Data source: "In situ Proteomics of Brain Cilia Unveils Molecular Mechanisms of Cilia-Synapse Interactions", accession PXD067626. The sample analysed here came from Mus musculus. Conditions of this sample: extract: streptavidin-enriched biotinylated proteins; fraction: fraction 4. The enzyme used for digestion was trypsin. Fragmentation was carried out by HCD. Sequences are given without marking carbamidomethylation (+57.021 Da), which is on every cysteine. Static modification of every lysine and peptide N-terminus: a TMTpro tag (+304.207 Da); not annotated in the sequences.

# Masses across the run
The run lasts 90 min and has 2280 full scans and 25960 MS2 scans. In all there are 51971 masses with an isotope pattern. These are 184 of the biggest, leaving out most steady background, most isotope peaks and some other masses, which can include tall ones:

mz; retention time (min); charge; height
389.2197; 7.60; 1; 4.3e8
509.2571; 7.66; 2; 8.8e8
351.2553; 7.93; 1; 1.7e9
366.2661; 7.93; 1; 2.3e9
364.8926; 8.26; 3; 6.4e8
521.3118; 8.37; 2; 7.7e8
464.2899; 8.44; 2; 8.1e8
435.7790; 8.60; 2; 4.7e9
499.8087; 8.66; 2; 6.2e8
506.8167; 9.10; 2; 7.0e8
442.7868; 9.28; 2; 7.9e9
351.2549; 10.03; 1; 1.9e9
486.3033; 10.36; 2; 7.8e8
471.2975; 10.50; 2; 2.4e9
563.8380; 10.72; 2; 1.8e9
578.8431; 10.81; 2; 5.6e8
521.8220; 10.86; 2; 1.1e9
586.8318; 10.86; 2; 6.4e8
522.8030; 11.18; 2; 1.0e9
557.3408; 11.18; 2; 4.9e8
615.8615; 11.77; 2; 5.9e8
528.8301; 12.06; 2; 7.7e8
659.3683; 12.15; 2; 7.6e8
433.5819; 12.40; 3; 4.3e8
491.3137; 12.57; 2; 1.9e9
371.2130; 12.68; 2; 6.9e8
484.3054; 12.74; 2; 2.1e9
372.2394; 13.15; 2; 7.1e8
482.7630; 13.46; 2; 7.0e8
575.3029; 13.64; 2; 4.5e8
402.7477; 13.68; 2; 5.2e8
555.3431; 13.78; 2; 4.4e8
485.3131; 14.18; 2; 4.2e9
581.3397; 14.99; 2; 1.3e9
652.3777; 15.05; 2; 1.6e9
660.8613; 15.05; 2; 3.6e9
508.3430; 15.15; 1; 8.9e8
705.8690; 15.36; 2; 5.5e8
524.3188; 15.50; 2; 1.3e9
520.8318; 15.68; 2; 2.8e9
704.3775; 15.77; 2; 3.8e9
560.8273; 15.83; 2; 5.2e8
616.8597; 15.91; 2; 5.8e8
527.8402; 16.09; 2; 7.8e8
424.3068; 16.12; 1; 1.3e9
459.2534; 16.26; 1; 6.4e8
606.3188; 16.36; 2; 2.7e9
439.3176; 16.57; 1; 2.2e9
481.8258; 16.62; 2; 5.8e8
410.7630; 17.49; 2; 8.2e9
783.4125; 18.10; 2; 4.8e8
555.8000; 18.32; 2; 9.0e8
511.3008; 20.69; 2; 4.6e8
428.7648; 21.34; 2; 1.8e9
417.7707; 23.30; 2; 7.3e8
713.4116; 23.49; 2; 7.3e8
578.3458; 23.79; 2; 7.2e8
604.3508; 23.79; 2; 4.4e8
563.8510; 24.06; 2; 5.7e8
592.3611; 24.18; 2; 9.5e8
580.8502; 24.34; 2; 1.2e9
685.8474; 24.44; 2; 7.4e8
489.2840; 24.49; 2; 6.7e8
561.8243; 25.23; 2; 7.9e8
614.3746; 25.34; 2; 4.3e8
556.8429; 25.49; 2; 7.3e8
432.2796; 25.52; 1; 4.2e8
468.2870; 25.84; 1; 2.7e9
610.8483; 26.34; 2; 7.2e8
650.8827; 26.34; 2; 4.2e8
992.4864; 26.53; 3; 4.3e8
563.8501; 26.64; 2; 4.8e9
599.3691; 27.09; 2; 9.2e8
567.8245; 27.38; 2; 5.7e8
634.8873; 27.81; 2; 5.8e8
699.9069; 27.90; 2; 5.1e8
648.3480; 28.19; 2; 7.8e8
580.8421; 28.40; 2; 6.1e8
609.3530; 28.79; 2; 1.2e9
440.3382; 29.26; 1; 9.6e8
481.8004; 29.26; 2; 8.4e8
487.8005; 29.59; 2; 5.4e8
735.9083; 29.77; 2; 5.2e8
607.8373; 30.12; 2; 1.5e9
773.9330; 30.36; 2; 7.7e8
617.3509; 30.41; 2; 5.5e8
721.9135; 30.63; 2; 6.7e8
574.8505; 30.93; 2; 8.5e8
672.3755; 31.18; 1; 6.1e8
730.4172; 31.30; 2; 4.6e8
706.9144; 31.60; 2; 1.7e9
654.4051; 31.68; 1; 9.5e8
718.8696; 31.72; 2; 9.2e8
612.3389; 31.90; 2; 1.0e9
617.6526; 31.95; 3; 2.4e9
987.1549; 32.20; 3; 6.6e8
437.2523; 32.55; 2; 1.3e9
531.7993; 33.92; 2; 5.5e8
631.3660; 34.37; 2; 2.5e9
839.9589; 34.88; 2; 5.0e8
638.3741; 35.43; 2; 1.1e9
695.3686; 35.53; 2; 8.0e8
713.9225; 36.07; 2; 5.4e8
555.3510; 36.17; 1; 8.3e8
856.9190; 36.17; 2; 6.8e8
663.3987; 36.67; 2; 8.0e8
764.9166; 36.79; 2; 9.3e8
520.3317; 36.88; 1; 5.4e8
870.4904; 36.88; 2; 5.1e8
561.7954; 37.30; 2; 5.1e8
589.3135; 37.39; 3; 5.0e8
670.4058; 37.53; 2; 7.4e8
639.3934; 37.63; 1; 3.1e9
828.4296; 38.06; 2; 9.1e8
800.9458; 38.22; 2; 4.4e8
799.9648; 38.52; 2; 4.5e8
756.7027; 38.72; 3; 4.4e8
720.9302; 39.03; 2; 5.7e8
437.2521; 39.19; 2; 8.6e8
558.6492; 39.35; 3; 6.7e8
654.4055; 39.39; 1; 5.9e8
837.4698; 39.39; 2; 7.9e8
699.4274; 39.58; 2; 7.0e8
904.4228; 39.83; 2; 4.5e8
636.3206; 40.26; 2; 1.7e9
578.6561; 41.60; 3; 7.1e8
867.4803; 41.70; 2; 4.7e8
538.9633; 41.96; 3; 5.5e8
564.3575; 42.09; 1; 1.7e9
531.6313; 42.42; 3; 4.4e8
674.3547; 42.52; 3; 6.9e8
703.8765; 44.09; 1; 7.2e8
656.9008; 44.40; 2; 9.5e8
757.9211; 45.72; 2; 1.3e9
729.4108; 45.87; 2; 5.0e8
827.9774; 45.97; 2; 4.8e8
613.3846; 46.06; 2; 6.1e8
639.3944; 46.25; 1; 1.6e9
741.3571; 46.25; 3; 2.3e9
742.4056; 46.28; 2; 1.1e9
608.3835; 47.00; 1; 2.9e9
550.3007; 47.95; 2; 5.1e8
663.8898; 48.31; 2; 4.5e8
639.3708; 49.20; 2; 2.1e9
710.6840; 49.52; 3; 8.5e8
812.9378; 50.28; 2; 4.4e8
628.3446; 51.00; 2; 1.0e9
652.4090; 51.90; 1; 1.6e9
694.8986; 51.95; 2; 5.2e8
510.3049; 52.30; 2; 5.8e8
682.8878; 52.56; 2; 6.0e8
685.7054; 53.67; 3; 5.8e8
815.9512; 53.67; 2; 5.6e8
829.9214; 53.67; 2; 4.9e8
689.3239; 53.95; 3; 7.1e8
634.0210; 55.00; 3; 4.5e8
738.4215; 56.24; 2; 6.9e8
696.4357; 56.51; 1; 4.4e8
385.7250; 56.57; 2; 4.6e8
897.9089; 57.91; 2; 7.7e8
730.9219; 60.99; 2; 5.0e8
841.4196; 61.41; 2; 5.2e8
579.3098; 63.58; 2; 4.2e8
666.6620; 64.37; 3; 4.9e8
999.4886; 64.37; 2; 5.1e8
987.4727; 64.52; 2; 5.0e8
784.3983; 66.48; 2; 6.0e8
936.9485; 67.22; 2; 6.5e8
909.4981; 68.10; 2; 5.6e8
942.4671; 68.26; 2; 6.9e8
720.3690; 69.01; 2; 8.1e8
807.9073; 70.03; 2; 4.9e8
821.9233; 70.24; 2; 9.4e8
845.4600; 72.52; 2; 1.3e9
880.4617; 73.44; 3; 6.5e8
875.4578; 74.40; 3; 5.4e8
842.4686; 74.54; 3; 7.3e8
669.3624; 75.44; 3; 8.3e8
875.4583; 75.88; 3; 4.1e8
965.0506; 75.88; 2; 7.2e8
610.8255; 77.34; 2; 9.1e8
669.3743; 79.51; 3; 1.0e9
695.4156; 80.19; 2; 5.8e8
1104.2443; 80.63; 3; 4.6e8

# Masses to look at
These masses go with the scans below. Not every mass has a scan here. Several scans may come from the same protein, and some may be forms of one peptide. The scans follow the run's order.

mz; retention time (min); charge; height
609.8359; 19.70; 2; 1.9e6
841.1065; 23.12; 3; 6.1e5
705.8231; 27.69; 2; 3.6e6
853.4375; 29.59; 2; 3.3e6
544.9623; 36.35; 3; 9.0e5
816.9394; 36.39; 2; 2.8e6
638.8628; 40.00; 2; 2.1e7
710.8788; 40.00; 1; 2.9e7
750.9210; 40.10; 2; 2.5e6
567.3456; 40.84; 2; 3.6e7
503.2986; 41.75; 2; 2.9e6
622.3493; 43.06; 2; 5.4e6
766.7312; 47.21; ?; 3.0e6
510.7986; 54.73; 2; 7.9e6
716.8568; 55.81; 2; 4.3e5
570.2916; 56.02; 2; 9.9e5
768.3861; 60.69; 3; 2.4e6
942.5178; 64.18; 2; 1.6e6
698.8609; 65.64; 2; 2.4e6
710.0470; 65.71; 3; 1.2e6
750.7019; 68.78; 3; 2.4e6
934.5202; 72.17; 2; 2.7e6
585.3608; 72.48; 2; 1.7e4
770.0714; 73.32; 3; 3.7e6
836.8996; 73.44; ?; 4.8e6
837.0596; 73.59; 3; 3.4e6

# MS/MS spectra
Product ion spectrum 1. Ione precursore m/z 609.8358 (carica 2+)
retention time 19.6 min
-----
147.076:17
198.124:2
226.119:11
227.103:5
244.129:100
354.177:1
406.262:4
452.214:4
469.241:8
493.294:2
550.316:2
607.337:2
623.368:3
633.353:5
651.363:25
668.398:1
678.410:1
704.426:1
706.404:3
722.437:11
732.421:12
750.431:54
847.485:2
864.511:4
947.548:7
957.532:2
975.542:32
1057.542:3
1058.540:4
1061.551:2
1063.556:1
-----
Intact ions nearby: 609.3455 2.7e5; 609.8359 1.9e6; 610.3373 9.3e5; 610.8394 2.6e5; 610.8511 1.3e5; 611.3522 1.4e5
Explained peaks: [(147.076, "y1 +Q"), (244.129, "y2 +P"), (469.241, "y4 +PQ"), (406.262, "b1 +T"), (493.294, "b2 +S"), (550.316, "b3 +G"), (651.363, "b4 +T"), (750.431, "b5 +V"), (847.485, "b6 +P"), (975.542, "b7 +Q"), (226.119, "y2-18"), (227.103, "y2-17"), (354.177, "y3-18"), (452.214, "y4-17"), (633.353, "b4-18"), (732.421, "b5-18"), (957.532, "b7-18"), (623.368, "a4"), (722.437, "a5"), (947.548, "a7")]
Peptide: TSGTVPQPQ
Probability correct: 99%
From: Probable leucine--tRNA ligase, mitochondrial (Lars2, Q8VDC0)

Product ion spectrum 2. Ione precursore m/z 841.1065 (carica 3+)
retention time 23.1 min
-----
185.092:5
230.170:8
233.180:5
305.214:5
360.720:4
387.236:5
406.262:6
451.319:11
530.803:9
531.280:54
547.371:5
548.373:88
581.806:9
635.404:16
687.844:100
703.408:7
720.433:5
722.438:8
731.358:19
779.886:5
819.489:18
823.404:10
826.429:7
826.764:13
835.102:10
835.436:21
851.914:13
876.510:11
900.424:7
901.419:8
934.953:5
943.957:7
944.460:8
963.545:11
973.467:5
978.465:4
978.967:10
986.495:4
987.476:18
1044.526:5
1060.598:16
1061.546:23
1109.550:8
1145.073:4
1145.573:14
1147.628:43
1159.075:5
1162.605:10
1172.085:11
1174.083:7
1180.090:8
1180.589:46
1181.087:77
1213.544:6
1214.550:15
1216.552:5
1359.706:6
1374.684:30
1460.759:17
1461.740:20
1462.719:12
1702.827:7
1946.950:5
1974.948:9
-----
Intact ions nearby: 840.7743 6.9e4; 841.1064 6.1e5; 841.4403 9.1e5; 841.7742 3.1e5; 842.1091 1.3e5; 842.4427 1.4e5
Explained peaks: [(451.319, "y1 +K"), (548.373, "y2 +P"), (635.404, "y3 +S"), (722.438, "y4 +S"), (819.489, "y5 +P"), (876.510, "y6 +G"), (963.545, "y7 +S"), (1060.598, "y8 +P"), (530.803, "y8(2+)"), (1147.628, "y9 +S"), (1359.706, "y11 +PD"), (1460.759, "y12 +T"), (406.262, "b1 +T"), (720.433, "b4 +ASR"), (360.720, "b4(2+)"), (1061.546, "b7 +PED"), (531.280, "b7(2+)"), (1162.605, "b8 +T"), (581.806, "b8(2+)"), (1374.684, "b10 +PD"), (687.844, "b10(2+)"), (731.358, "b11(2+) +S"), (779.886, "b12(2+) +P"), (823.404, "b13(2+) +S"), (1702.827, "b14 +G"), (851.914, "b14(2+)"), (943.957, "b16(2+) +PS"), (987.476, "b17(2+) +S"), (703.408, "b4-17"), (1044.526, "b7-17"), (1145.573, "b8-17"), (934.953, "b16-18(2+)"), (978.465, "b17-18(2+)"), (978.967, "b17-17(2+)"), (835.102, "prec-18(3+)"), (835.436, "prec-17(3+)"), (185.092, "internal SP"), (305.214, "tag ion"), (944.460, "b16(2+) M+1")]
Peptide: TASRPEDTPDSPSGPSSPK
Probability correct: 99%
From: F-actin-uncapping protein LRRC16A (Carmil1, Q6EDY6)

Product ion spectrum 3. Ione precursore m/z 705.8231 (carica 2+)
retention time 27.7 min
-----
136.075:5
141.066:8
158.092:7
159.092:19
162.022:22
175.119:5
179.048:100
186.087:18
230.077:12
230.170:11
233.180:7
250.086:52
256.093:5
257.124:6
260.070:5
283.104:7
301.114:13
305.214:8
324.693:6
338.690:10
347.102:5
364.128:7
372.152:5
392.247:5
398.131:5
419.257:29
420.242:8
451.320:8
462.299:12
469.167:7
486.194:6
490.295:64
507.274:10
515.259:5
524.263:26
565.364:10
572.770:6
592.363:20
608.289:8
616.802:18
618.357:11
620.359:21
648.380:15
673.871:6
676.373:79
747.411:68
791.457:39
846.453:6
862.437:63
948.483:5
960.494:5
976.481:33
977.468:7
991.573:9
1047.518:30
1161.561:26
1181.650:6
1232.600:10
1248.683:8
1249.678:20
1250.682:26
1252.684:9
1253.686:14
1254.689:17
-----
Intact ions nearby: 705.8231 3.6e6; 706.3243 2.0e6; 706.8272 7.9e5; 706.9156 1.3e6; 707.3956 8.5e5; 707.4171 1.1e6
Explained peaks: [(179.048, "y1 +C"), (250.086, "y2 +A"), (364.128, "y3 +N"), (419.257, "b1 +N"), (490.295, "b2 +A"), (676.373, "b3 +W"), (747.411, "b4 +A"), (862.437, "b5 +D"), (976.481, "b6 +N"), (1047.518, "b7 +A"), (1161.561, "b8 +N"), (1232.600, "b9 +A"), (347.102, "y3-17"), (462.299, "a2"), (648.380, "a3"), (948.483, "a6"), (158.092, "internal NA-28"), (186.087, "internal NA"), (230.077, "internal DN"), (257.124, "internal ANA"), (301.114, "internal ADN"), (372.152, "internal ADNA"), (159.092, "imm. W"), (305.214, "tag ion")]
Peptide: NAWADNANAC
Probability correct: 99%
From: Phosphatidylinositol-3-phosphatase SAC1 (Sacm1l, Q9EP69)

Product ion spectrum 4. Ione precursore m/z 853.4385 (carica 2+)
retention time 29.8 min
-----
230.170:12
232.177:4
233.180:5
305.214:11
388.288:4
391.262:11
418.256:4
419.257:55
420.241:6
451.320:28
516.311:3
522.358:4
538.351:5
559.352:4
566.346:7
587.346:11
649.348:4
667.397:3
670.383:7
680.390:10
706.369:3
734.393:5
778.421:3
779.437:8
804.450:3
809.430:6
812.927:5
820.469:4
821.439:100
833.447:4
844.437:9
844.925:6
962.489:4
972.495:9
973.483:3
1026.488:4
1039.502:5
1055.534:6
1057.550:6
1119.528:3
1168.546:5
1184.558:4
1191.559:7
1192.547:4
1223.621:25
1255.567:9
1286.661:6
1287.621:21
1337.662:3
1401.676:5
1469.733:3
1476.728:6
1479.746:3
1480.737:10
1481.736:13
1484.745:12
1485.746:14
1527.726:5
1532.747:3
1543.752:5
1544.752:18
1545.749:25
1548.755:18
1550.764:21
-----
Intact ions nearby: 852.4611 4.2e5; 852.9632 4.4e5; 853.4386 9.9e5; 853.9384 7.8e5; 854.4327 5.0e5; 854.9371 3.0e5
Explained peaks: [(451.320, "y1 +K"), (566.346, "y2 +D"), (680.390, "y3 +N"), (809.430, "y4 +E"), (972.495, "y5 +Y"), (1119.528, "y6 +M[Oxidation]"), (1287.621, "y8 +PA"), (419.257, "b1 +N"), (516.311, "b2 +P"), (587.346, "b3 +A"), (1026.488, "b6 +M[Oxidation]YE"), (1255.567, "b8 +ND"), (1055.534, "y6-64"), (1223.621, "y8-64"), (670.383, "b4-64"), (833.447, "b5-64"), (962.489, "b6-64"), (1191.559, "b8-64"), (391.262, "a1"), (559.352, "a3"), (821.439, "prec-64(2+)"), (844.437, "prec-18(2+)"), (844.925, "prec-17(2+)"), (305.214, "tag ion")]
Peptide: NPAM[Oxidation]YENDK
Probability correct: 99%
From: Cytochrome b-c1 complex subunit 8 (Uqcrq, Q9CQ69)

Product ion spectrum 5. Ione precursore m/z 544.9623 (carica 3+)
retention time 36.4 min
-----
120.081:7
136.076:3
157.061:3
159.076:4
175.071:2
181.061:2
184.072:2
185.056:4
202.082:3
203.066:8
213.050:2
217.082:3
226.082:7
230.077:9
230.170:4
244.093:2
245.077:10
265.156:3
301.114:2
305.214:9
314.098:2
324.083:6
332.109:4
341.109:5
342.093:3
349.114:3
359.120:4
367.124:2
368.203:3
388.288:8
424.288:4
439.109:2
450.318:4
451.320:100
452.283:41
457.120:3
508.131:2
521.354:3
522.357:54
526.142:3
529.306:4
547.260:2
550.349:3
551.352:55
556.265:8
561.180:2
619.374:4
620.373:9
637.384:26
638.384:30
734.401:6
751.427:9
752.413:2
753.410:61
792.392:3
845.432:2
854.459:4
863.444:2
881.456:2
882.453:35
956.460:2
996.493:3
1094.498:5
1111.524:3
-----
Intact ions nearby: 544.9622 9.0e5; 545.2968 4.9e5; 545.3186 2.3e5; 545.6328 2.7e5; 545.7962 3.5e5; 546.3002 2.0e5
Explained peaks: [(451.320, "y1 +K"), (522.357, "y2 +A"), (637.384, "y3 +D"), (751.427, "y4 +N"), (452.283, "b1 +F"), (551.352, "b2 +V"), (638.384, "b3 +S"), (753.410, "b4 +D"), (882.453, "b5 +E"), (996.493, "b6 +N"), (1111.524, "b7 +D"), (619.374, "y3-18"), (734.401, "y4-17"), (863.444, "y5-17"), (620.373, "b3-18"), (1094.498, "b7-17"), (424.288, "a1"), (854.459, "a5"), (175.071, "internal SD-28"), (185.056, "internal SD-18"), (202.082, "internal ND-28"), (203.066, "internal SD"), (217.082, "internal DE-28"), (226.082, "internal EN-18"), (230.077, "internal ND"), (244.093, "internal EN"), (245.077, "internal DE"), (301.114, "internal NDA"), (314.098, "internal SDE-18"), (332.109, "internal SDE"), (341.109, "internal DEN-18"), (359.120, "internal DEN"), (120.081, "imm. F"), (305.214, "tag ion")]
Peptide: FVSDENDAK
Probability correct: 99%
From: Spliceosome RNA helicase Ddx39b (Ddx39b, Q9Z1N5) (or a close relative)

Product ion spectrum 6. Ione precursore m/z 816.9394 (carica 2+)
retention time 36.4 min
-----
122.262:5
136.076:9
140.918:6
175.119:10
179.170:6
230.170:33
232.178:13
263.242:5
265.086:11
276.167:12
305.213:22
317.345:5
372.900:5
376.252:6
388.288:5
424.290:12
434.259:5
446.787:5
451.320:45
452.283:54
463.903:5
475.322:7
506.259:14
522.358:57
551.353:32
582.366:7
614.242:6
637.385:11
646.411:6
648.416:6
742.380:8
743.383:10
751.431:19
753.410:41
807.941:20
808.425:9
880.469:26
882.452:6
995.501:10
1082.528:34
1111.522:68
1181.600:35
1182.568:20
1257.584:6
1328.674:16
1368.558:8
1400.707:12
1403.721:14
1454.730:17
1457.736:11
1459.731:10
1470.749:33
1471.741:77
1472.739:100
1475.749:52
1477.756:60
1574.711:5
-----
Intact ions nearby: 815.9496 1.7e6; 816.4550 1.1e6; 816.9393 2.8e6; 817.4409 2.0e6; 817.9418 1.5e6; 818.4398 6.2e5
Same neutral mass as scan 5, in a different charge state and at about the same time. Shared peaks include scan 5's b2, b4, b5, b7, y1, y2, y3 and y4.
Explained peaks: [(451.320, "y1 +K"), (522.358, "y2 +A"), (637.385, "y3 +D"), (751.431, "y4 +N"), (880.469, "y5 +E"), (995.501, "y6 +D"), (1082.528, "y7 +S"), (1181.600, "y8 +V"), (452.283, "b1 +F"), (551.353, "b2 +V"), (753.410, "b4 +SD"), (882.452, "b5 +E"), (1111.522, "b7 +ND"), (1182.568, "b8 +A"), (424.290, "a1"), (807.941, "prec-18(2+)"), (808.425, "prec-17(2+)"), (305.213, "tag ion")]
Peptide: FVSDENDAK
Probability correct: 99%
From: Spliceosome RNA helicase Ddx39b (Ddx39b, Q9Z1N5) (or a close relative)

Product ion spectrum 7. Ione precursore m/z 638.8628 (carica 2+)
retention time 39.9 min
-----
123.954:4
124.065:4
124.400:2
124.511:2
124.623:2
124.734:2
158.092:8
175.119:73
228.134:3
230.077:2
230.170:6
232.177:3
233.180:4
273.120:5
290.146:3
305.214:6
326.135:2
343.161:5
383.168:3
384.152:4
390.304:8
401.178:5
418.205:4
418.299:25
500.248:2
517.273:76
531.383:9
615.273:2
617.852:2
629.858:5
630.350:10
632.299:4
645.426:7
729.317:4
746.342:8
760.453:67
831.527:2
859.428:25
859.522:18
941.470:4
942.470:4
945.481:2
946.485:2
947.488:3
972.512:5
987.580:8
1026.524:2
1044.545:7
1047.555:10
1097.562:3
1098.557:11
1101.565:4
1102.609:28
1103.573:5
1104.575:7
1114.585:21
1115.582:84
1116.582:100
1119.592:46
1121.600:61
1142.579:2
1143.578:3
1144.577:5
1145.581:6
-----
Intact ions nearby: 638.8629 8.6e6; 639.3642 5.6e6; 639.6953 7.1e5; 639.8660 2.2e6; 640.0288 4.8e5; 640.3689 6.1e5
Explained peaks: [(175.119, "y1 +R"), (290.146, "y2 +D"), (418.205, "y3 +Q"), (517.273, "y4 +V"), (632.299, "y5 +D"), (746.342, "y6 +N"), (859.428, "y7 +L"), (418.299, "b1 +I"), (531.383, "b2 +L"), (645.426, "b3 +N"), (760.453, "b4 +D"), (859.522, "b5 +V"), (987.580, "b6 +Q"), (1102.609, "b7 +D"), (158.092, "y1-17"), (273.120, "y2-17"), (401.178, "y3-17"), (500.248, "y4-17"), (615.273, "y5-17"), (729.317, "y6-17"), (390.304, "a1"), (831.527, "a5"), (629.858, "prec-18(2+)"), (630.350, "prec-17(2+)"), (228.134, "internal LN"), (230.077, "internal ND"), (343.161, "internal LND"), (305.214, "tag ion")]
Peptide: ILNDVQDR
Probability correct: 99%
From: Spliceosome RNA helicase Ddx39b (Ddx39b, Q9Z1N5) (or a close relative)

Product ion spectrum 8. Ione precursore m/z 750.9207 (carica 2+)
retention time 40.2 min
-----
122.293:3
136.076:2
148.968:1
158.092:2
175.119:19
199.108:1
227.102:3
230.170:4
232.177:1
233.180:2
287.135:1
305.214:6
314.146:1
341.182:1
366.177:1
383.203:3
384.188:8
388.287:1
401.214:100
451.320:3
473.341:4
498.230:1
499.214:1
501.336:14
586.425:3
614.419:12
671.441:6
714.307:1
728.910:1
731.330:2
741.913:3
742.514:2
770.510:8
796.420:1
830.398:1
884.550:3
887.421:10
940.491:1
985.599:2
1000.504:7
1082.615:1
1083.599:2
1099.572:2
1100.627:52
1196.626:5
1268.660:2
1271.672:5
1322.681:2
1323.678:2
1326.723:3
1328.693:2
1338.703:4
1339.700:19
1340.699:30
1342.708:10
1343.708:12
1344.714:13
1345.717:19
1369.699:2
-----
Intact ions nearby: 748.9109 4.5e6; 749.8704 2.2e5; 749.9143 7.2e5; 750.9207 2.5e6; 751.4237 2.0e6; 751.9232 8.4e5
Explained peaks: [(175.119, "y1 +R"), (401.214, "y3 +PE"), (731.330, "y6 +NTD"), (830.398, "y7 +V"), (887.421, "y8 +G"), (1000.504, "y9 +I"), (1099.572, "y10 +V"), (501.336, "b2 +PV"), (614.419, "b3 +I"), (671.441, "b4 +G"), (770.510, "b5 +V"), (884.550, "b6 +N"), (985.599, "b7 +T"), (1100.627, "b8 +D"), (1326.723, "b10 +PE"), (158.092, "y1-17"), (287.135, "y2-17"), (383.203, "y3-18"), (384.188, "y3-17"), (498.230, "y4-18"), (499.214, "y4-17"), (714.307, "y6-17"), (1082.615, "b8-18"), (1083.599, "b8-17"), (473.341, "a2"), (586.425, "a3"), (742.514, "a5"), (741.913, "prec-18(2+)"), (199.108, "internal PE-28"), (227.102, "internal PE"), (305.214, "tag ion")]
Peptide: PVIGVNTDPER
Probability correct: 99%
From: NAD kinase 2, mitochondrial (Nadk2, Q8C5H8)

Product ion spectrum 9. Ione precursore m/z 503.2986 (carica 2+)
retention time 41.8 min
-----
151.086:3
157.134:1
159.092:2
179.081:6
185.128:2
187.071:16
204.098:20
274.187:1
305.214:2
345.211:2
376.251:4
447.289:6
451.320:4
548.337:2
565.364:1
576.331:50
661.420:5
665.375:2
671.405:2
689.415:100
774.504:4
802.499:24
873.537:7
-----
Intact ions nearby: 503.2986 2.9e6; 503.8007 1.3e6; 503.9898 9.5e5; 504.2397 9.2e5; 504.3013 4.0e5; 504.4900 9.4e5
Explained peaks: [(204.098, "y2 +AN"), (376.251, "b1 +A"), (447.289, "b2 +A"), (576.331, "b3 +E"), (689.415, "b4 +L"), (802.499, "b5 +I"), (873.537, "b6 +A"), (187.071, "y2-17"), (671.405, "b4-18"), (548.337, "a3"), (661.420, "a4"), (774.504, "a5"), (157.134, "internal IA-28"), (185.128, "internal IA"), (305.214, "tag ion")]
Peptide: AAELIAN
Probability correct: 99%
From: Prohibitin 1 (Phb1, P67778)

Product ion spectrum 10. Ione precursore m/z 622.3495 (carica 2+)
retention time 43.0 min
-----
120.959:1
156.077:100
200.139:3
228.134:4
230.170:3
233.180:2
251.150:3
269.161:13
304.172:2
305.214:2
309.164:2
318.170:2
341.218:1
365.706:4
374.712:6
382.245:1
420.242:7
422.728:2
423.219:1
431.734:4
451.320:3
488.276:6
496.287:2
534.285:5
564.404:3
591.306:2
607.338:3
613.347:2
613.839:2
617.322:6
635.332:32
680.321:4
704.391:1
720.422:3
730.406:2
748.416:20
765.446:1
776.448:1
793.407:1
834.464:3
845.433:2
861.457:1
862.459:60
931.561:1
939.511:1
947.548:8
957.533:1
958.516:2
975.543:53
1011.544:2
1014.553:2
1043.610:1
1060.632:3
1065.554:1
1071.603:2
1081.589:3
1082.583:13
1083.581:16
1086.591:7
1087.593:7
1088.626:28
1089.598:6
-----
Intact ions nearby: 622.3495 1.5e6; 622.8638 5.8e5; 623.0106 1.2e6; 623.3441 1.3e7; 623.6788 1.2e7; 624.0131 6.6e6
Explained peaks: [(156.077, "y1 +H"), (269.161, "y2 +I"), (382.245, "y3 +L"), (496.287, "y4 +N"), (420.242, "b1 +D"), (534.285, "b2 +N"), (635.332, "b3 +T"), (748.416, "b4 +I"), (862.459, "b5 +N"), (975.543, "b6 +L"), (1088.626, "b7 +I"), (251.150, "y2-18"), (617.322, "b3-18"), (730.406, "b4-18"), (845.433, "b5-17"), (957.533, "b6-18"), (958.516, "b6-17"), (1071.603, "b7-17"), (607.338, "a3"), (720.422, "a4"), (834.464, "a5"), (947.548, "a6"), (1060.632, "a7"), (613.347, "prec-18(2+)"), (613.839, "prec-17(2+)"), (200.139, "internal IN-28"), (228.134, "internal IN"), (341.218, "internal INL"), (305.214, "tag ion")]
Peptide: DNTINLIH
Probability correct: 99%
From: Actin-related protein 2/3 complex subunit 2 (Arpc2, Q9CVB6)

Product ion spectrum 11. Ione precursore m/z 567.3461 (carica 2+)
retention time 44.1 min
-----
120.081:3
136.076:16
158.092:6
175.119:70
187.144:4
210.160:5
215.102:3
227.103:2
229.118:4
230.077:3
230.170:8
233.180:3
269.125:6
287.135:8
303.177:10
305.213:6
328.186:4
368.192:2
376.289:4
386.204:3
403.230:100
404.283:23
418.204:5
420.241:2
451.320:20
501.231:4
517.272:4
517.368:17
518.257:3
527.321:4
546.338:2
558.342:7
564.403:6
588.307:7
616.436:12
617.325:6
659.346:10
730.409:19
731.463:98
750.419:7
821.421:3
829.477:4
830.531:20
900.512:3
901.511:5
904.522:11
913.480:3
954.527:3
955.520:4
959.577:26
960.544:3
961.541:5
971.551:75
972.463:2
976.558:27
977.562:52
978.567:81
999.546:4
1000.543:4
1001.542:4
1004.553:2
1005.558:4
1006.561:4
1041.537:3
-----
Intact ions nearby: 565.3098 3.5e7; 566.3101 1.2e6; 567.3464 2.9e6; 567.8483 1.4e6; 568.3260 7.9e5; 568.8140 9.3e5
Explained peaks: [(175.119, "y1 +R"), (403.230, "y3 +VE"), (518.257, "y4 +D"), (617.325, "y5 +V"), (730.409, "y6 +L"), (404.283, "b1 +V"), (517.368, "b2 +L"), (616.436, "b3 +V"), (731.463, "b4 +D"), (830.531, "b5 +V"), (959.577, "b6 +E"), (158.092, "y1-17"), (287.135, "y2-17"), (386.204, "y3-17"), (501.231, "y4-17"), (376.289, "a1"), (558.342, "prec-18(2+)"), (215.102, "internal VD"), (229.118, "internal VE"), (328.186, "internal LVD"), (305.213, "tag ion")]
Peptide: VLVDVER
Probability correct: 99%
From: U1 small nuclear ribonucleoprotein 70 kDa (Snrnp70, Q62376)

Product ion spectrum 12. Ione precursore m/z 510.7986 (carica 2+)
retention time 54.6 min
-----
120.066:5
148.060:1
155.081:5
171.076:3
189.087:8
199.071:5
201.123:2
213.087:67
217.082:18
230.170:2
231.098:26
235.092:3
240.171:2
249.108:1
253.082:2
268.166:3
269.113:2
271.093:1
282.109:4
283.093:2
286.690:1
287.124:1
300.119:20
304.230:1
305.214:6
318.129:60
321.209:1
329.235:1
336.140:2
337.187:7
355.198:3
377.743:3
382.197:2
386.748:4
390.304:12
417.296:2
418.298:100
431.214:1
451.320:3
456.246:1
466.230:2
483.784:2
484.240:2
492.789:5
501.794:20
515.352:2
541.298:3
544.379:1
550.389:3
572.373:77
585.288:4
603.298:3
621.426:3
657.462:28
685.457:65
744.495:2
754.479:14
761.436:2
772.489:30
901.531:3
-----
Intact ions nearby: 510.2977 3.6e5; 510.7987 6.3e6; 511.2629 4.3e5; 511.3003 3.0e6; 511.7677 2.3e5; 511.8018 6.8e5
Explained peaks: [(120.066, "y1 +T"), (249.108, "y2 +E"), (336.140, "y3 +S"), (603.298, "y6 +PGI"), (418.298, "b1 +L"), (515.352, "b2 +P"), (572.373, "b3 +G"), (685.457, "b4 +I"), (772.489, "b5 +S"), (901.531, "b6 +E"), (231.098, "y2-18"), (318.129, "y3-18"), (431.214, "y4-18"), (585.288, "y6-18"), (754.479, "b5-18"), (390.304, "a1"), (544.379, "a3"), (657.462, "a4"), (744.495, "a5"), (501.794, "prec-18(2+)"), (155.081, "internal PG"), (189.087, "internal SE-28"), (199.071, "internal SE-18"), (201.123, "internal IS"), (217.082, "internal SE"), (268.166, "internal PGI"), (355.198, "internal PGIS"), (484.240, "internal PGISE"), (305.214, "tag ion")]
Peptide: LPGISET
Probability correct: 99%
From: Succinate dehydrogenase [ubiquinone] flavoprotein subunit, mitochondrial (Sdha, Q8K2B3)

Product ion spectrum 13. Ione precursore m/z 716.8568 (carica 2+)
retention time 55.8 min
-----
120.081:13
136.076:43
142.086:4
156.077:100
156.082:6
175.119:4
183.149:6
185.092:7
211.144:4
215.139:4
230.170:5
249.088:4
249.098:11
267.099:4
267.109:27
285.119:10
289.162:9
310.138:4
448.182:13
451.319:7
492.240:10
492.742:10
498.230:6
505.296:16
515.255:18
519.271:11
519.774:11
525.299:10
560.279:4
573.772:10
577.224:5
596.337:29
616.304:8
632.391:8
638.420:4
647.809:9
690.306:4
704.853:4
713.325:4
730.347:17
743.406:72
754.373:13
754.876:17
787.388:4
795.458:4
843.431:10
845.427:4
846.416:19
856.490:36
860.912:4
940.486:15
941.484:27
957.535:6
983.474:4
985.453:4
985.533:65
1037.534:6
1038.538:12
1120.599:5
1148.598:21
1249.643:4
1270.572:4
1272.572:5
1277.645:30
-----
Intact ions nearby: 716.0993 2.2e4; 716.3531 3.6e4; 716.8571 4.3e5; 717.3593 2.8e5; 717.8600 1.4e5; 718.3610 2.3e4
Explained peaks: [(156.077, "y1 +H"), (285.119, "y2 +E"), (448.182, "y3 +Y"), (577.224, "y4 +E"), (690.306, "y5 +I"), (525.299, "b2 +GY"), (596.337, "b3 +A"), (743.406, "b4 +F"), (856.490, "b5 +I"), (985.533, "b6 +E"), (1148.598, "b7 +Y"), (1277.645, "b8 +E"), (267.109, "y2-18"), (957.535, "a6"), (1120.599, "a7"), (1249.643, "a8"), (120.081, "imm. F"), (136.076, "imm. Y")]
Peptide: GYAFIEYEH
Probability correct: 99%
From: U1 small nuclear ribonucleoprotein 70 kDa (Snrnp70, Q62376)

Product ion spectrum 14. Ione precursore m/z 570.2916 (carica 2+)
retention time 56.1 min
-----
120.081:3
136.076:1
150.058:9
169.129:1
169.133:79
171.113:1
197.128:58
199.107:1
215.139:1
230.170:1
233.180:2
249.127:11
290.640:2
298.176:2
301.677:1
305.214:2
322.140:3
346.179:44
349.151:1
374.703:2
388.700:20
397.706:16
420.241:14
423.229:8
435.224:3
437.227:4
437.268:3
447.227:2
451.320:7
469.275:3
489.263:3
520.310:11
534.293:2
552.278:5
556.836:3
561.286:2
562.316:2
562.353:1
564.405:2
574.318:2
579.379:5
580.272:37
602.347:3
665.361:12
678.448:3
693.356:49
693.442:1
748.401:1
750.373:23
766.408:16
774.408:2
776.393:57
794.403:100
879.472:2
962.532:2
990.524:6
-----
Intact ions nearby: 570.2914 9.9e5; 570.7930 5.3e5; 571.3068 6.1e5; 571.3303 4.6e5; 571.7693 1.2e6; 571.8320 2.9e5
Explained peaks: [(150.058, "y1 +M"), (249.127, "y2 +V"), (346.179, "y3 +P"), (447.227, "y4 +T"), (420.241, "b1 +D"), (580.272, "b2 +C"), (693.356, "b3 +L"), (794.403, "b4 +T"), (990.524, "b6 +PV"), (776.393, "b4-18"), (552.278, "a2"), (665.361, "a3"), (766.408, "a4"), (962.532, "a6"), (561.286, "prec-18(2+)"), (169.133, "internal PV-28"), (171.113, "internal TP-28"), (197.128, "internal PV"), (199.107, "internal TP"), (215.139, "internal LT"), (298.176, "internal TPV"), (305.214, "tag ion")]
Peptide: DCLTPVM
Probability correct: 99%
From: Probable leucine--tRNA ligase, mitochondrial (Lars2, Q8VDC0)

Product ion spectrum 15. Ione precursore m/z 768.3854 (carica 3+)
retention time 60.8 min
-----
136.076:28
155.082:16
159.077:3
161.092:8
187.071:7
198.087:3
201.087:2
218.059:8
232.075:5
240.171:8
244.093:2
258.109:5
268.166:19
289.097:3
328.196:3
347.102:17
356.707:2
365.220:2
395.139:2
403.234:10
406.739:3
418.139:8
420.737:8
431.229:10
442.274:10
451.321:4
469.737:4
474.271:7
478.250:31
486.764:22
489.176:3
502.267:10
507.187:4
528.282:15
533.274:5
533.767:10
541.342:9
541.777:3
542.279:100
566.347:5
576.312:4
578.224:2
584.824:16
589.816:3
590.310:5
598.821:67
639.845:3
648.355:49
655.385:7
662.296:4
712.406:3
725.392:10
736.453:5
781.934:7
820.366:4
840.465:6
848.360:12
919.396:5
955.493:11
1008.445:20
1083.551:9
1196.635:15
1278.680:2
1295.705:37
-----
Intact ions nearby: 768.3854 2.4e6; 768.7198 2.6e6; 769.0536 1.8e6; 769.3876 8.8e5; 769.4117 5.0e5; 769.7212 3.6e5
Explained peaks: [(161.092, "y2 +AA"), (507.187, "y5 +CGE"), (578.224, "y6 +A"), (1008.445, "y10"), (442.274, "b1 +H"), (541.342, "b2 +V"), (655.385, "b3 +N"), (328.196, "b3(2+)"), (712.406, "b4 +G"), (356.707, "b4(2+)"), (840.465, "b5 +Q"), (420.737, "b5(2+)"), (955.493, "b6 +D"), (478.250, "b6(2+)"), (1083.551, "b7 +Q"), (542.279, "b7(2+)"), (1196.635, "b8 +I"), (598.821, "b8(2+)"), (1295.705, "b9 +V"), (648.355, "b9(2+)"), (725.392, "b11(2+) +PG"), (781.934, "b12(2+) +L"), (489.176, "y5-18"), (469.737, "b6-17(2+)"), (533.274, "b7-18(2+)"), (533.767, "b7-17(2+)"), (589.816, "b8-18(2+)"), (590.310, "b8-17(2+)"), (1278.680, "b9-17"), (639.845, "b9-17(2+)"), (155.082, "internal PG"), (159.077, "internal GE-28"), (187.071, "internal GE"), (201.087, "internal EA"), (218.059, "internal CG"), (232.075, "internal AC"), (244.093, "internal QD"), (258.109, "internal GEA"), (268.166, "internal PGL"), (289.097, "internal ACG"), (347.102, "internal CGE"), (395.139, "internal YAC"), (418.139, "internal ACGE"), (431.229, "internal PGLY"), (502.267, "internal PGLYA"), (662.296, "internal PGLYAC"), (136.076, "imm. Y")]
Peptide: HVNGQDQIVPGLYACGEAA
Probability correct: 99%
From: Succinate dehydrogenase [ubiquinone] flavoprotein subunit, mitochondrial (Sdha, Q8K2B3)

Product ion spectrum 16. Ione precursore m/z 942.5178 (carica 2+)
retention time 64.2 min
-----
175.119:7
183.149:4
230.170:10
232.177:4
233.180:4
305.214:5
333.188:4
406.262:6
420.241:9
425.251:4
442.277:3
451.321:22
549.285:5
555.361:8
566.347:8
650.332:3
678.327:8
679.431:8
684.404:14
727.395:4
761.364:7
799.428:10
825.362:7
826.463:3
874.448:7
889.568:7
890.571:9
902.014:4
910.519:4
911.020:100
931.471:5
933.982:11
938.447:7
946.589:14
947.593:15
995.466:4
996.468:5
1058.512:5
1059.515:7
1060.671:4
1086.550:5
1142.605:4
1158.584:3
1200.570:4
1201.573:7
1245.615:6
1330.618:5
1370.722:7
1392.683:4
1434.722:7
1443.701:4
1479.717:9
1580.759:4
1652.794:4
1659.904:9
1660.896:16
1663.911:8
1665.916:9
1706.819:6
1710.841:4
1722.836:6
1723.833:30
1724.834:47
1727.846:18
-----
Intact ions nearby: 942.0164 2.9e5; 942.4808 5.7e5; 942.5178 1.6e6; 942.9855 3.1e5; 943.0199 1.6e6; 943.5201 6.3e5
Explained peaks: [(451.321, "y1 +K"), (566.347, "y2 +D"), (679.431, "y3 +L"), (889.568, "y5 +PI"), (946.589, "y6 +G"), (420.241, "b1 +D"), (549.285, "b2 +E"), (678.327, "b3 +E"), (825.362, "b4 +M[Oxidation]"), (938.447, "b5 +I"), (995.466, "b6 +G"), (761.364, "b4-64"), (874.448, "b5-64"), (931.471, "b6-64"), (650.332, "a3"), (910.519, "prec-64(2+)"), (305.214, "tag ion"), (947.593, "y6 M+1")]
Peptide: DEEM[Oxidation]IGPILDK
Probability correct: 99%
From: Obg-like ATPase 1 (Ola1, Q9CZ30)

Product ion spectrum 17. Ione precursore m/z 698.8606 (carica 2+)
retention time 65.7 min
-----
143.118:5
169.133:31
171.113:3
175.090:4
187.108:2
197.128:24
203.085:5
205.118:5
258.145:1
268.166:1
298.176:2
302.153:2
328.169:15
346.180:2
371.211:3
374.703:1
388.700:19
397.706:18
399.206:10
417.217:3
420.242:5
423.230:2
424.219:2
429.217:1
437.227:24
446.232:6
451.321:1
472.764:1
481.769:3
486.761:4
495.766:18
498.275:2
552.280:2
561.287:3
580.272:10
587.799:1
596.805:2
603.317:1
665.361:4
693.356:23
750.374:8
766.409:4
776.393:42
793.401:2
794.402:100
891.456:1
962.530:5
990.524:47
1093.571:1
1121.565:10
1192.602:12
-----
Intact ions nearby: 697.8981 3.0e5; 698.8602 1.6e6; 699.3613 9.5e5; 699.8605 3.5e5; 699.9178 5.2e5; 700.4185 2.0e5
Relative to scan 14, the neutral mass is about 257.14 Da heavier. Shared peaks include that scan's b1, b2, b3, b4 and b6. Moved by the same mass: that scan's y3 to 603.317 (y6 here).
Explained peaks: [(205.118, "y2 +VS"), (603.317, "y6"), (420.242, "b1 +D"), (580.272, "b2 +C"), (693.356, "b3 +L"), (794.402, "b4 +T"), (891.456, "b5 +P"), (990.524, "b6 +V"), (1121.565, "b7 +M"), (1192.602, "b8 +A"), (187.108, "y2-18"), (258.145, "y3-18"), (776.393, "b4-18"), (552.280, "a2"), (665.361, "a3"), (766.409, "a4"), (962.530, "a6"), (1093.571, "a7"), (143.118, "internal AV-28"), (169.133, "internal PV-28"), (171.113, "internal AV"), (175.090, "internal MA-28"), (197.128, "internal PV"), (203.085, "internal MA"), (298.176, "internal TPV"), (302.153, "internal VMA"), (328.169, "internal PVM"), (399.206, "internal PVMA"), (429.217, "internal TPVM"), (498.275, "internal PVMAV")]
Peptide: DCLTPVMAVS
Probability correct: 99%
From: Probable leucine--tRNA ligase, mitochondrial (Lars2, Q8VDC0)

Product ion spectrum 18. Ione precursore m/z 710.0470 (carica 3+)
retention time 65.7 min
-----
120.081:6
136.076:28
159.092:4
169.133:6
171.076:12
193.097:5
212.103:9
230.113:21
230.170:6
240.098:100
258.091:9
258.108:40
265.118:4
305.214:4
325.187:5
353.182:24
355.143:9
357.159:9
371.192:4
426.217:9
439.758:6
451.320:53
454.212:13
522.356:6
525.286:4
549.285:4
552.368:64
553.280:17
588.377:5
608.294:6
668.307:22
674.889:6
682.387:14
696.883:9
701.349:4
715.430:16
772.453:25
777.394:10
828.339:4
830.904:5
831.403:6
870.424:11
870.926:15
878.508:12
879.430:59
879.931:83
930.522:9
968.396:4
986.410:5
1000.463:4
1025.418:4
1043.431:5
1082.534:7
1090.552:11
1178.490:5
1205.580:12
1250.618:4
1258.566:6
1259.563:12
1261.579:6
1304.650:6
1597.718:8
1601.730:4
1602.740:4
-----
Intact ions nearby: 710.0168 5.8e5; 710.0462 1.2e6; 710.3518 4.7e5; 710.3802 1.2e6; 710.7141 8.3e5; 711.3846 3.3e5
Explained peaks: [(451.320, "y1 +K"), (522.356, "y2 +A"), (682.387, "y3 +C"), (878.508, "y5 +PV"), (439.758, "y5(2+)"), (549.285, "b2 +ED"), (777.394, "b4 +ID"), (1082.534, "b7 +FTG"), (1250.618, "b9 +PA"), (120.081, "imm. F"), (305.214, "tag ion")]
Peptide: EDIDFTGPAPVCAK
Probability correct: 90%
From: Probable leucine--tRNA ligase, mitochondrial (Lars2, Q8VDC0)

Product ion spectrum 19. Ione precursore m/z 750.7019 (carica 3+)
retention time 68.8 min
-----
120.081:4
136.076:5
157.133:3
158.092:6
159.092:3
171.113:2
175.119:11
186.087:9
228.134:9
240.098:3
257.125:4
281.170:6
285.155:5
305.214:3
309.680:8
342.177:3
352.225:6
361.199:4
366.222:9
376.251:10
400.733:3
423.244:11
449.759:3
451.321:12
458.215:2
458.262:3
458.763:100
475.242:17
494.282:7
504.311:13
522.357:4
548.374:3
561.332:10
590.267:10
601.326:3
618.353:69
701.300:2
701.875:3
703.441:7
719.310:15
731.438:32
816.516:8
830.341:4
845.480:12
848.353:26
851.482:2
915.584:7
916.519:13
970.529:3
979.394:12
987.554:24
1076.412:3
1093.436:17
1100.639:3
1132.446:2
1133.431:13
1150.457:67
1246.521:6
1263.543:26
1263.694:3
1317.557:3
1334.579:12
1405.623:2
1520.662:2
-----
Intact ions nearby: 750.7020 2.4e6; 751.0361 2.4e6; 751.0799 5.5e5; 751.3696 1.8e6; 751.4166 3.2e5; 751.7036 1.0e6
Explained peaks: [(175.119, "y1 +R"), (361.199, "y2 +W"), (475.242, "y3 +N"), (590.267, "y4 +D"), (719.310, "y5 +E"), (848.353, "y6 +E"), (979.394, "y7 +M"), (1093.436, "y8 +N"), (1150.457, "y9 +G"), (1263.543, "y10 +L"), (1334.579, "y11 +A"), (1405.623, "y12 +A"), (376.251, "b1 +A"), (504.311, "b2 +Q"), (561.332, "b3 +G"), (618.353, "b4 +G"), (731.438, "b5 +I"), (845.480, "b6 +N"), (916.519, "b7 +A"), (987.554, "b8 +A"), (1100.639, "b9 +L"), (158.092, "y1-17"), (458.215, "y3-17"), (701.300, "y5-18"), (830.341, "y6-18"), (1076.412, "y8-17"), (1132.446, "y9-18"), (1133.431, "y9-17"), (1246.521, "y10-17"), (1317.557, "y11-17"), (601.326, "b4-17"), (970.529, "b8-17"), (703.441, "a5"), (171.113, "internal GI"), (186.087, "internal QG"), (228.134, "internal IN"), (257.125, "internal NAA"), (285.155, "internal GIN"), (342.177, "internal GGIN"), (159.092, "imm. W"), (305.214, "tag ion")]
Peptide: AQGGINAALGNMEEDNWR
Probability correct: 99%
From: Succinate dehydrogenase [ubiquinone] flavoprotein subunit, mitochondrial (Sdha, Q8K2B3)

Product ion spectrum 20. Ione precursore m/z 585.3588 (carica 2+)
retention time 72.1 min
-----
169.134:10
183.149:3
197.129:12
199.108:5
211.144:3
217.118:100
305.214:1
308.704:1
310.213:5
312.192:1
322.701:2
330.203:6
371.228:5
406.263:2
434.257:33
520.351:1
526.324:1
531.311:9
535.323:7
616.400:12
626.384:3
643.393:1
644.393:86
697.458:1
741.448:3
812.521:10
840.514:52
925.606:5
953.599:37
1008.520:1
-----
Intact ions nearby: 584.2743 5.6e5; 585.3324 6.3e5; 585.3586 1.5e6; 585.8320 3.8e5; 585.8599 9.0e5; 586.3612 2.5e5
Explained peaks: [(217.118, "y2 +PT"), (330.203, "y3 +L"), (526.324, "y5 +PV"), (434.257, "b1 +E"), (531.311, "b2 +P"), (644.393, "b3 +I"), (741.448, "b4 +P"), (840.514, "b5 +V"), (953.599, "b6 +L"), (199.108, "y2-18"), (312.192, "y3-18"), (626.384, "b3-18"), (406.263, "a1"), (616.400, "a3"), (812.521, "a5"), (925.606, "a6"), (169.134, "internal PV-28"), (183.149, "internal PI-28"), (197.129, "internal PV"), (211.144, "internal PI"), (310.213, "internal IPV"), (520.351, "internal PIPVL"), (305.214, "tag ion")]
Peptide: EPIPVLPT
Probability correct: 99%
From: Succinate dehydrogenase [ubiquinone] flavoprotein subunit, mitochondrial (Sdha, Q8K2B3)

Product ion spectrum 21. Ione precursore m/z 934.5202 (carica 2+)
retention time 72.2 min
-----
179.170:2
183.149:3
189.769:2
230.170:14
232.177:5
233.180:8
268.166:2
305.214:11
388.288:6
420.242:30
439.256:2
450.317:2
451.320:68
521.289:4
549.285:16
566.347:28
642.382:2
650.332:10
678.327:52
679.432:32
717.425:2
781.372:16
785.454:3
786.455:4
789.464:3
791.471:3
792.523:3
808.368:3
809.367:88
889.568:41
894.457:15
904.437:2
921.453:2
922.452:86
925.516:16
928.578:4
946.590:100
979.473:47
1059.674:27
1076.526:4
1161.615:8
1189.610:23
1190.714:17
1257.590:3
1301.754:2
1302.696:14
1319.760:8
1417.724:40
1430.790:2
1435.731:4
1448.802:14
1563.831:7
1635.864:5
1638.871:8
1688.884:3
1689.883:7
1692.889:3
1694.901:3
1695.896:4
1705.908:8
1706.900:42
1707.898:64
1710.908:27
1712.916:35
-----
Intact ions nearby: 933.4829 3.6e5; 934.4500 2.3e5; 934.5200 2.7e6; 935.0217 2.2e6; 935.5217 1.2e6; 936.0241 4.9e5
Compared with scan 16, the neutral mass is about 16.00 Da lighter. The peaks in common include scan 16's b1, b2, b3, y1, y2, y3, y5 and y6. Moved by the same mass: scan 16's b4 to 809.367, b5 to 922.452, b6 to 979.473.
Explained peaks: [(451.320, "y1 +K"), (566.347, "y2 +D"), (679.432, "y3 +L"), (792.523, "y4 +I"), (889.568, "y5 +P"), (946.590, "y6 +G"), (1059.674, "y7 +I"), (1190.714, "y8 +M"), (1319.760, "y9 +E"), (1448.802, "y10 +E"), (420.242, "b1 +D"), (549.285, "b2 +E"), (678.327, "b3 +E"), (809.367, "b4 +M"), (922.452, "b5 +I"), (979.473, "b6 +G"), (1076.526, "b7 +P"), (1189.610, "b8 +I"), (1302.696, "b9 +L"), (1417.724, "b10 +D"), (928.578, "y6-18"), (1301.754, "y9-18"), (1430.790, "y10-18"), (904.437, "b5-18"), (521.289, "a2"), (650.332, "a3"), (781.372, "a4"), (894.457, "a5"), (1161.615, "a8"), (925.516, "prec-18(2+)"), (268.166, "internal IGP"), (439.256, "internal PILD"), (305.214, "tag ion")]
Peptide: DEEMIGPILDK
Probability correct: 99%
From: Obg-like ATPase 1 (Ola1, Q9CZ30)

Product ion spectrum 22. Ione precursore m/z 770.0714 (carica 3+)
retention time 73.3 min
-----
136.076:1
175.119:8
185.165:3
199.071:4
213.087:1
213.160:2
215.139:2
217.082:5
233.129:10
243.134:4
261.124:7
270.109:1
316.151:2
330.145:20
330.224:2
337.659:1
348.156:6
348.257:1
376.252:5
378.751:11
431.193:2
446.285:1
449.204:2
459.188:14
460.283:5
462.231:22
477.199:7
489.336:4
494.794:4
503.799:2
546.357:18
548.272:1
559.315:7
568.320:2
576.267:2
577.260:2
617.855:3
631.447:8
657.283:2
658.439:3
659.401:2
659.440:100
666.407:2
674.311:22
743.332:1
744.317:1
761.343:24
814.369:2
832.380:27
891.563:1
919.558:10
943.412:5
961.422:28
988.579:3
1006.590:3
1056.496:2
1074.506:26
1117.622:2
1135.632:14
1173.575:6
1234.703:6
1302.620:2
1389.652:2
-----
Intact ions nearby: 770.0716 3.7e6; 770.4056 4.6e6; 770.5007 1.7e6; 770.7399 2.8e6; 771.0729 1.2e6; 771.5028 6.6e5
Explained peaks: [(175.119, "y1 +R"), (462.231, "y4 +GTE"), (577.260, "y5 +D"), (674.311, "y6 +P"), (337.659, "y6(2+)"), (761.343, "y7 +S"), (832.380, "y8 +A"), (961.422, "y9 +E"), (1074.506, "y10 +I"), (1173.575, "y11 +V"), (1302.620, "y12 +E"), (1389.652, "y13 +S"), (376.252, "b1 +A"), (489.336, "b2 +L"), (546.357, "b3 +G"), (659.440, "b4 +L"), (919.558, "b6 +PY"), (1006.590, "b7 +S"), (1135.632, "b8 +E"), (1234.703, "b9 +V"), (657.283, "y6-17"), (743.332, "y7-18"), (744.317, "y7-17"), (814.369, "y8-18"), (943.412, "y9-18"), (1056.496, "y10-18"), (988.579, "b7-18"), (1117.622, "b8-18"), (348.257, "a1"), (631.447, "a4"), (891.563, "a6"), (185.165, "internal VI-28"), (199.071, "internal SE-18"), (213.087, "internal PD"), (213.160, "internal VI"), (215.139, "internal IE-28"), (217.082, "internal SE"), (233.129, "internal PY-28"), (243.134, "internal IE"), (261.124, "internal PY"), (270.109, "internal PDG"), (316.151, "internal SEV"), (330.145, "internal PYS-18"), (348.156, "internal PYS"), (477.199, "internal PYSE"), (576.267, "internal PYSEV"), (136.076, "imm. Y")]
Peptide: ALGLPYSEVIEASPDGTER
Probability correct: 99%
From: Probable leucine--tRNA ligase, mitochondrial (Lars2, Q8VDC0)

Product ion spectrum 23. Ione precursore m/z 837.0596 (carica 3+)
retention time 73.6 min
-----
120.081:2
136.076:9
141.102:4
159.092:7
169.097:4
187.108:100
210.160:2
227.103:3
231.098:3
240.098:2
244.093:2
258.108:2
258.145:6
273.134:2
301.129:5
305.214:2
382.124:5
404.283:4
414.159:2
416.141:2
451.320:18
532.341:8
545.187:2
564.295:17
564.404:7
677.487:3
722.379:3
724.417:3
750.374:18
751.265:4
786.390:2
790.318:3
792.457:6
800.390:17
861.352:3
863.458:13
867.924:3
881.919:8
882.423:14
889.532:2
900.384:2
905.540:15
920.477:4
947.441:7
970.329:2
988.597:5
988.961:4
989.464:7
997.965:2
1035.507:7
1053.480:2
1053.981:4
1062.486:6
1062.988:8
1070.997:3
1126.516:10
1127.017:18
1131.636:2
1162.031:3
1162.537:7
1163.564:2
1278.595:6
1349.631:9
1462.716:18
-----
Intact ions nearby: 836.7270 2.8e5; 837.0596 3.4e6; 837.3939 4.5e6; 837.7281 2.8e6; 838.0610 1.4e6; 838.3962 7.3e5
Explained peaks: [(187.108, "y2 +PA"), (258.145, "y3 +A"), (564.295, "b3 +GSD"), (750.374, "b4 +W"), (863.458, "b5 +L"), (920.477, "b6 +G"), (1035.507, "b7 +D"), (1163.564, "b8 +Q"), (1278.595, "b9 +D"), (1349.631, "b10 +A"), (1462.716, "b11 +I"), (800.390, "b12(2+) +H"), (881.919, "b13(2+) +Y"), (947.441, "b14(2+) +M"), (997.965, "b15(2+) +T"), (1062.486, "b16(2+) +E"), (1126.516, "b17(2+) +Q"), (1162.031, "b18(2+) +A"), (169.097, "y2-18"), (988.961, "b15-18(2+)"), (1053.480, "b16-18(2+)"), (1053.981, "b16-17(2+)"), (722.379, "a4"), (231.098, "internal TE"), (240.098, "internal EQ-18"), (244.093, "internal DQ"), (258.108, "internal EQ"), (273.134, "internal HY-28"), (301.129, "internal HY"), (416.141, "internal GDQD"), (136.076, "imm. Y"), (159.092, "imm. W"), (305.214, "tag ion"), (882.423, "b13(2+) M+1"), (989.464, "b15-18(2+) M+1"), (1062.988, "b16(2+) M+1"), (1127.017, "b17(2+) M+1"), (1162.537, "b18(2+) M+1")]
Peptide: GSDWLGDQDAIHYMTEQAPA
Probability correct: 99%
From: Succinate dehydrogenase [ubiquinone] flavoprotein subunit, mitochondrial (Sdha, Q8K2B3)

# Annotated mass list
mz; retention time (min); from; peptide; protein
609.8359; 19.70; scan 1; TSGTVPQPQ; Lars2
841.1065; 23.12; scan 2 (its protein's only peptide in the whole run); TASRPEDTPDSPSGPSSPK; Carmil1 (rests on one peptide)
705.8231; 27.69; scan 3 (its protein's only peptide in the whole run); NAWADNANAC; Sacm1l (rests on one peptide)
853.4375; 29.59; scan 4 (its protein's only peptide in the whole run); NPAM[Oxidation]YENDK; Uqcrq (rests on one peptide)
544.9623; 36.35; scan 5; FVSDENDAK; Ddx39b (or a close relative)
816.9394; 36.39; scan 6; FVSDENDAK; Ddx39b (or a close relative)
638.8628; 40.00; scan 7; ILNDVQDR; Ddx39b (or a close relative)
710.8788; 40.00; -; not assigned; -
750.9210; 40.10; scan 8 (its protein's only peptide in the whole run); PVIGVNTDPER; Nadk2 (rests on one peptide)
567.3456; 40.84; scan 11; VLVDVER; Snrnp70
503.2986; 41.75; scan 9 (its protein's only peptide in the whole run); AAELIAN; Phb1 (rests on one peptide)
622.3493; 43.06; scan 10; DNTINLIH; Arpc2
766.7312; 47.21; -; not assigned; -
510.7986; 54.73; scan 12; LPGISET; Sdha
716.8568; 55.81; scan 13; GYAFIEYEH; Snrnp70
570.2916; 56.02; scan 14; DCLTPVM; Lars2
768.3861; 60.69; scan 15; HVNGQDQIVPGLYACGEAA; Sdha
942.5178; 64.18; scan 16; DEEM[Oxidation]IGPILDK; Ola1
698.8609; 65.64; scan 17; DCLTPVMAVS; Lars2
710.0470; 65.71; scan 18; EDIDFTGPAPVCAK; Lars2
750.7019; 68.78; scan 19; AQGGINAALGNMEEDNWR; Sdha
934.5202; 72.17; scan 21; DEEMIGPILDK; Ola1
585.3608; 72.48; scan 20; EPIPVLPT; Sdha
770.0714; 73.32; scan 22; ALGLPYSEVIEASPDGTER; Lars2
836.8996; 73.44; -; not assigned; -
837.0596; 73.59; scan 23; GSDWLGDQDAIHYMTEQAPA; Sdha

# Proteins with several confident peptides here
- Scans 1, 14, 17, 18 and 22: 5 peptides of Probable leucine--tRNA ligase, mitochondrial (Lars2, Q8VDC0). These scans cover residues 339-348, 388-406, 614-627 and 706-714 of its 902 residues.
- Scans 5, 6 and 7: 2 peptides of Spliceosome RNA helicase Ddx39b (Ddx39b, Q9Z1N5). These scans cover residues 390-406 of its 428 residues. Each could also come from a close relative.
- Scans 11 and 13: 2 peptides of U1 small nuclear ribonucleoprotein 70 kDa (Snrnp70, Q62376). These scans cover residues 145-153 and 174-180 of its 448 residues.
- Scans 12, 15, 19, 20 and 23: 5 peptides of Succinate dehydrogenase [ubiquinone] flavoprotein subunit, mitochondrial (Sdha, Q8K2B3). These scans cover residues 103-120, 129-148, 380-386, 398-405 and 424-442 of its 664 residues.